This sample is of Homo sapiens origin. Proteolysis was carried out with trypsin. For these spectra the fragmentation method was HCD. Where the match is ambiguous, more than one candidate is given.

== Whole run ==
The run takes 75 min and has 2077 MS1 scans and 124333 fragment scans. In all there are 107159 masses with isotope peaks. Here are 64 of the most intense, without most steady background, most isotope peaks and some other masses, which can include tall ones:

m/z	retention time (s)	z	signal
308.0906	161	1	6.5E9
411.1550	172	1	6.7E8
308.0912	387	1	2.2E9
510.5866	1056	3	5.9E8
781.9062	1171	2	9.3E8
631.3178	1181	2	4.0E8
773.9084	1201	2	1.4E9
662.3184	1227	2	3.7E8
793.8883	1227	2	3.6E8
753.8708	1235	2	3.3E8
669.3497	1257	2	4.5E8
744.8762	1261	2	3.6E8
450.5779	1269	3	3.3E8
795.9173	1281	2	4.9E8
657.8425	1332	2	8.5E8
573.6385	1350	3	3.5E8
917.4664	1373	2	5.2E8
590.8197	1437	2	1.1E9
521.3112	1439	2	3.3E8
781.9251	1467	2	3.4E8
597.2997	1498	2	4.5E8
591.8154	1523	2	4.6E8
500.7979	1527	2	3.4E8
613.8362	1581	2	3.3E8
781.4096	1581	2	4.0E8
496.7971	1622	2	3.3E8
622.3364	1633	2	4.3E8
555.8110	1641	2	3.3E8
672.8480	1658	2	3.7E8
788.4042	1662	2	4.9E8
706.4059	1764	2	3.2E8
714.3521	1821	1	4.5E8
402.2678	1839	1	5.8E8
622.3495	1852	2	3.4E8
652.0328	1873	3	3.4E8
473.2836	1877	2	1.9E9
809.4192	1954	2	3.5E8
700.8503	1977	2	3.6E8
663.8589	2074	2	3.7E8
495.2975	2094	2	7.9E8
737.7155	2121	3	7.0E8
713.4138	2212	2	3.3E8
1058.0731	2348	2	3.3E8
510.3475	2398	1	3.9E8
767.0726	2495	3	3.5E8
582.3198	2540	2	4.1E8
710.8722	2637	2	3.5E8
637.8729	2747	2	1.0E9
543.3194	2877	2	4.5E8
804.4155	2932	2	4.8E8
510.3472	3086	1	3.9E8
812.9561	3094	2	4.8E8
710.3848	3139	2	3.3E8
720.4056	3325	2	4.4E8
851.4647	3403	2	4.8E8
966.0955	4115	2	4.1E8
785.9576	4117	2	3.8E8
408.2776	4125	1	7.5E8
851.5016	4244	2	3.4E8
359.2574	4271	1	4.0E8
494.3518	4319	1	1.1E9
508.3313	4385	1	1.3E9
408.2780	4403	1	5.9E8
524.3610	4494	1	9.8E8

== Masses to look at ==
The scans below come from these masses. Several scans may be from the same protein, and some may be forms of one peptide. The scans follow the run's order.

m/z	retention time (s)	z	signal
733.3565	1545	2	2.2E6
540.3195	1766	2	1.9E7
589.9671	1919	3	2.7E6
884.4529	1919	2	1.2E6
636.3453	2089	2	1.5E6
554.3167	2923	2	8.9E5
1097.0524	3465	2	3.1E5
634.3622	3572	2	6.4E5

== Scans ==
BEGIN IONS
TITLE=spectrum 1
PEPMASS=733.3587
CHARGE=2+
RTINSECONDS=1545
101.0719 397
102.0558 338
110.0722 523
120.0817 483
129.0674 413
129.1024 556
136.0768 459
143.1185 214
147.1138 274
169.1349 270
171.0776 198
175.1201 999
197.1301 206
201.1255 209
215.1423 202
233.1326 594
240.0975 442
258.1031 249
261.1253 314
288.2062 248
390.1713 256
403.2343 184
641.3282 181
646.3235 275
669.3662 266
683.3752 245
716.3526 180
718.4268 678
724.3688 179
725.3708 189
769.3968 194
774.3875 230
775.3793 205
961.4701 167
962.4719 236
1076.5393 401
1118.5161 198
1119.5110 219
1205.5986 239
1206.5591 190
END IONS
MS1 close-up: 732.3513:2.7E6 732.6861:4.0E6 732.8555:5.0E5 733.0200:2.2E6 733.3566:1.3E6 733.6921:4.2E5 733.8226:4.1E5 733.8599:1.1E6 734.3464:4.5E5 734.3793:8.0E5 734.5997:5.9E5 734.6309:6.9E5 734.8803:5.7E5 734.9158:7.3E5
First choice: M[Oxidation]LEGGEDPLYVAR (prob. 90%)
Source protein: ATPase WRNIP1 (WRNIP1, Q96S55)
Ions assigned: y1 175.1201, y6 718.4268, a2 233.1326, Imm-Y 136.0768, y10 1076.5393, Imm-E 102.0558, b2 261.1253, b3 390.1713, y11 1205.5986, b2-CH4SO 197.1301

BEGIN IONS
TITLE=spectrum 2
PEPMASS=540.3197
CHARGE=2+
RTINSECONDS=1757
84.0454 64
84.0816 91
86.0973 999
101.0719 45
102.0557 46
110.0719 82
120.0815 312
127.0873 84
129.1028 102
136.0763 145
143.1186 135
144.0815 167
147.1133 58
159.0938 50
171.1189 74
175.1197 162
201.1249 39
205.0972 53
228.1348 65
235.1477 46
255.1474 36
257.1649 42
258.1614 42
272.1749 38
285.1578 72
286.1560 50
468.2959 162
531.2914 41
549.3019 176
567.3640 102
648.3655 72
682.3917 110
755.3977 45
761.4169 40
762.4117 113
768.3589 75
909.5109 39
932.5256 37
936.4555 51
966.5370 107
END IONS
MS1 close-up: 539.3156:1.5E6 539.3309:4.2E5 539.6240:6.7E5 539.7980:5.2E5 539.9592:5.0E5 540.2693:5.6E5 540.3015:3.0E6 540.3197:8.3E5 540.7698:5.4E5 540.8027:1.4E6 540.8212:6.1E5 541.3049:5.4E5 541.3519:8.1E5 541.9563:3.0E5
First choice: IGGGIDVPVPR (prob. 99%)
Source protein: Far upstream element-binding protein 2 (KHSRP, Q92945)
Ions assigned: Imm-L/I 86.0973, y1 175.1197, y4 468.2959, a2 143.1186, y6 682.3917, y10 966.5370, y5 567.3640, b4 285.1578, b3 228.1348, y9 909.5109, y2 272.1749, y2-NH3 255.1474
Probably mixed in: FGLNVSSISR, 2+, precursor 540.30. Ions: b2 205.0972, b5 531.2914, y5 549.3019, y7 762.4117, y9 932.5256

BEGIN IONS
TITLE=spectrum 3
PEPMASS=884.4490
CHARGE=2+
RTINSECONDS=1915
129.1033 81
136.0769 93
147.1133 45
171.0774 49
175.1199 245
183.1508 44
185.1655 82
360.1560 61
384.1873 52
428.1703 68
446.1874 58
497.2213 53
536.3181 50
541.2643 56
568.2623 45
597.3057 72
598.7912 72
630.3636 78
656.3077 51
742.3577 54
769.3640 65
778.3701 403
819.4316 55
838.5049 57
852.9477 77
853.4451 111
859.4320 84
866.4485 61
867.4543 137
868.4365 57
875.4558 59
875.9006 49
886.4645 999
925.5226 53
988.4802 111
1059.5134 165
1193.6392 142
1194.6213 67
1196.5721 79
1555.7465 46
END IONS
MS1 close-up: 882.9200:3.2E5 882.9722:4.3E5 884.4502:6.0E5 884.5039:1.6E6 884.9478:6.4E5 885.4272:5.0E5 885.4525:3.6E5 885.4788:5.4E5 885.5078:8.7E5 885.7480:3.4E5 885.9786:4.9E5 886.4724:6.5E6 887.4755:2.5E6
First choice: LVPFDHAESTYGLYR (prob. 99%)
Source protein: 6-phosphogluconolactonase (PGLS, O95336)
Ions assigned: y13++ 778.3701, y1 175.1199, y9 1059.5134, y8 988.4802, Imm-Y 136.0769, y7 859.4320, a2 185.1655, y10 1196.5721, y10++ 598.7912, y13-H2O++ 769.3640, internal PFD 360.1560, prec-H2O++ 875.4558, y11++ 656.3077, y13 1555.7465

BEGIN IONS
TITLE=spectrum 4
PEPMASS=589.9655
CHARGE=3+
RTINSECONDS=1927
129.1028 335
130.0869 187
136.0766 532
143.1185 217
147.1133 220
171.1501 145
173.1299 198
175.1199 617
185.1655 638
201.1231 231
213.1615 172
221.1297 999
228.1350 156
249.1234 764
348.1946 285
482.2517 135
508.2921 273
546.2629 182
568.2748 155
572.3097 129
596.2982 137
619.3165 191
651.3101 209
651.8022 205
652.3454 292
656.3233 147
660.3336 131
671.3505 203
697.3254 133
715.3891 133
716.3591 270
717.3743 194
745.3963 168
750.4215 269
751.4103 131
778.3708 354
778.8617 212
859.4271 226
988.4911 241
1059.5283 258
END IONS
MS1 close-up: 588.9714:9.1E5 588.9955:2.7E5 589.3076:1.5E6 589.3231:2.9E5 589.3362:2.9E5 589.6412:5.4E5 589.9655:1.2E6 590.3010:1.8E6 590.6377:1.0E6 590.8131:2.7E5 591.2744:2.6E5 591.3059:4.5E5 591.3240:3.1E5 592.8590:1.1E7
The same neutral mass as scan 3, at another charge and at about the same time. Recurring here: scan 3's y1, y7, y8, y9 and y13++.
First choice: LVPFDHAESTYGLYR (prob. 99%)
Source protein: 6-phosphogluconolactonase (PGLS, O95336)
Ions assigned: a2 185.1655, y1 175.1199, Imm-Y 136.0766, y13++ 778.3708, y4 508.2921, y9 1059.5283, y8 988.4911, y7 859.4271, y5 671.3505, b2 213.1615, b5 572.3097

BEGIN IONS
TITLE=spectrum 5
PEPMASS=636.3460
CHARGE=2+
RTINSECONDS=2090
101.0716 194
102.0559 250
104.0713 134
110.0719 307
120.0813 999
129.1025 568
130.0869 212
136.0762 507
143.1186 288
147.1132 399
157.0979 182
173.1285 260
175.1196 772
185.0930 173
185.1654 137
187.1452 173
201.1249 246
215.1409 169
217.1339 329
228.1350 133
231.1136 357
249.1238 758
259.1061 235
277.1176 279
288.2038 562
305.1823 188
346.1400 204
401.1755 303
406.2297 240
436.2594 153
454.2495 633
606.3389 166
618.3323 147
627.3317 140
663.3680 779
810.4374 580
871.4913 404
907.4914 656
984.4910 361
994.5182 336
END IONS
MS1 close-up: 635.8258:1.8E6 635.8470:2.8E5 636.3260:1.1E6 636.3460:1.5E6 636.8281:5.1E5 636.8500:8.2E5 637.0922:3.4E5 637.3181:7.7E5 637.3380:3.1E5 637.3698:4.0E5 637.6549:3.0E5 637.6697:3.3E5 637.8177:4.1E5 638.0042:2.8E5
First choice: no reliable match

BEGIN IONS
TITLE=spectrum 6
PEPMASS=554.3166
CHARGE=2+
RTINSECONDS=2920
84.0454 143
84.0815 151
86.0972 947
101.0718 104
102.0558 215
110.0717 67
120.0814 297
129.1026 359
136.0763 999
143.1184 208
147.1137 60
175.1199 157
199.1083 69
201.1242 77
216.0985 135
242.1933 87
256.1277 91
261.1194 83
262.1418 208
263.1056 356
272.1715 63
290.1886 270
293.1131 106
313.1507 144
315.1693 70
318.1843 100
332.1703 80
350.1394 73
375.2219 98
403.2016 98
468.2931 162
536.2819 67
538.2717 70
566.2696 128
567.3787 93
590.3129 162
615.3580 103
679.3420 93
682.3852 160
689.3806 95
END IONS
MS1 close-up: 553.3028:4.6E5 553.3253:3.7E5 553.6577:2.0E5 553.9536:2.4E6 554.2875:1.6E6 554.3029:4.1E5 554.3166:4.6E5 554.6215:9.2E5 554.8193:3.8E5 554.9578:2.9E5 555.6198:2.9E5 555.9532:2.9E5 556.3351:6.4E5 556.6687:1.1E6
Compared with scan 2, the neutral mass is about 27.99 Da heavier. Recurring here: scan 2's y1, y2, y4 and y6. Moved by the same mass: scan 2's b3 to 256.1277, b4 to 313.1507.
First choice: [Formyl]-IGGGIDVPVPR (prob. 70%)
Source protein: Far upstream element-binding protein 2 (KHSRP, Q92945), if the peptide is right
Ions assigned: Imm-L/I 86.0972, y4 468.2931, y6 682.3852, y1 175.1199, b4 313.1507, b3 256.1277, b2 199.1083, y2 272.1715

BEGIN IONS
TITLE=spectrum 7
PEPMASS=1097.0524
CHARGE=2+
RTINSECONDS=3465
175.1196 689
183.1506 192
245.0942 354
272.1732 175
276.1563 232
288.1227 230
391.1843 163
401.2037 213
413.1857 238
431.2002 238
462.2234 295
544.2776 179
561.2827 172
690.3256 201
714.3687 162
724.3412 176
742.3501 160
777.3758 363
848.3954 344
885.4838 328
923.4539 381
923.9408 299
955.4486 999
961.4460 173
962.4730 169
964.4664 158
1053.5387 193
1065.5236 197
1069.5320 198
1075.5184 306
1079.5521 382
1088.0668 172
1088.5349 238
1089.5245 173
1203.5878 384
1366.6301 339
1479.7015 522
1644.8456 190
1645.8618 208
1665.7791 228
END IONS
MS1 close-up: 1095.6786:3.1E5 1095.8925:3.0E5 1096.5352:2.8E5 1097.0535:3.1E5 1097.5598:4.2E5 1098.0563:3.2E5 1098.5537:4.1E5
First choice: LGIPM[Oxidation]SVLM[Dioxidation]GANIASEVADEK (prob. 70%) or LGIP[Oxidation]MSVLM[Dioxidation]GANIASEVADEK (prob. 20%)
Localization is not certain.
Source protein: Glycerol-3-phosphate dehydrogenase [NAD(+)], cytoplasmic (GPD1, P21695)
Ions assigned (top candidate): y18++ 955.4486, y14 1479.7015, y12 1203.5878, y18-CH4SO++ 923.4539, y7 777.3758, internal PM[Oxidation] 245.0942, y8 848.3954, y13 1366.6301, y10 1075.5184, y4 462.2234, prec-NH3++ 1088.5349, y2 276.1563, y16 1665.7791, internal IASE 401.2037, y6 690.3256, internal PM[Oxidation]SVL 544.2776, y5 561.2827, y3 391.1843

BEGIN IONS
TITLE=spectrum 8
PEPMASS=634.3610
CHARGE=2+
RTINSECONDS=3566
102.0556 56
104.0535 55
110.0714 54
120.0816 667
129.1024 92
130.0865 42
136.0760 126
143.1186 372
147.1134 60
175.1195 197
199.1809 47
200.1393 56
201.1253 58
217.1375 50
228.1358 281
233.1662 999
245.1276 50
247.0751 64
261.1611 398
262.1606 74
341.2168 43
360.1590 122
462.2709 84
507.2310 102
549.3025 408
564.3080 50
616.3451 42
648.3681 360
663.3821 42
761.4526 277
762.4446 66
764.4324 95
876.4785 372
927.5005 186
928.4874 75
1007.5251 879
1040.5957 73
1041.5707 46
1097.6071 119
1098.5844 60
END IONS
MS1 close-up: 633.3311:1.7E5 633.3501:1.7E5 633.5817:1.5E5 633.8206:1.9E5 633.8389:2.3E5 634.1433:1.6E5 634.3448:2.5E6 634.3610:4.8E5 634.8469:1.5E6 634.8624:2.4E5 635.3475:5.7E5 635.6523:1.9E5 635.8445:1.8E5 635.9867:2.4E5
First choice: VALQKHSEEVK (prob. 55%)
Source protein: Centrosomal protein of 85 kDa (CEP85, Q6P2H3), if the peptide is right
Ions assigned: y9++ 549.3025, a2 143.1186, y9 1097.6071, b7 764.4324, y1-H2O 129.1024, b5-NH3++ 262.1606, y1 147.1134, Imm-E 102.0556, Imm-H 110.0714, y1-NH3 130.0865
Probably mixed in: FIMDLVSSLSR, 2+, precursor 634.35. Ions: y1 175.1195, b2 261.1611, b4 507.2310, y6 648.3681, y7 761.4526, y8 876.4785, y9 1007.5251

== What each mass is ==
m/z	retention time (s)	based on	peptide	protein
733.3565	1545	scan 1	M[Oxidation]LEGGEDPLYVAR	WRNIP1
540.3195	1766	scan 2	IGGGIDVPVPR	KHSRP
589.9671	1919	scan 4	LVPFDHAESTYGLYR	PGLS
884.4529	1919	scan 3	LVPFDHAESTYGLYR	PGLS
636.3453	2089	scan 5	unknown	-
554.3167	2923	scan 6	[Formyl]-IGGGIDVPVPR (uncertain)	KHSRP, if the peptide is right
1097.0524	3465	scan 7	LGIPM[Oxidation]SVLM[Dioxidation]GANIASEVADEK (site uncertain)	GPD1
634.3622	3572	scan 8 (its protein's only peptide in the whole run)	VALQKHSEEVK (uncertain)	CEP85, if the peptide is right (rests on one peptide)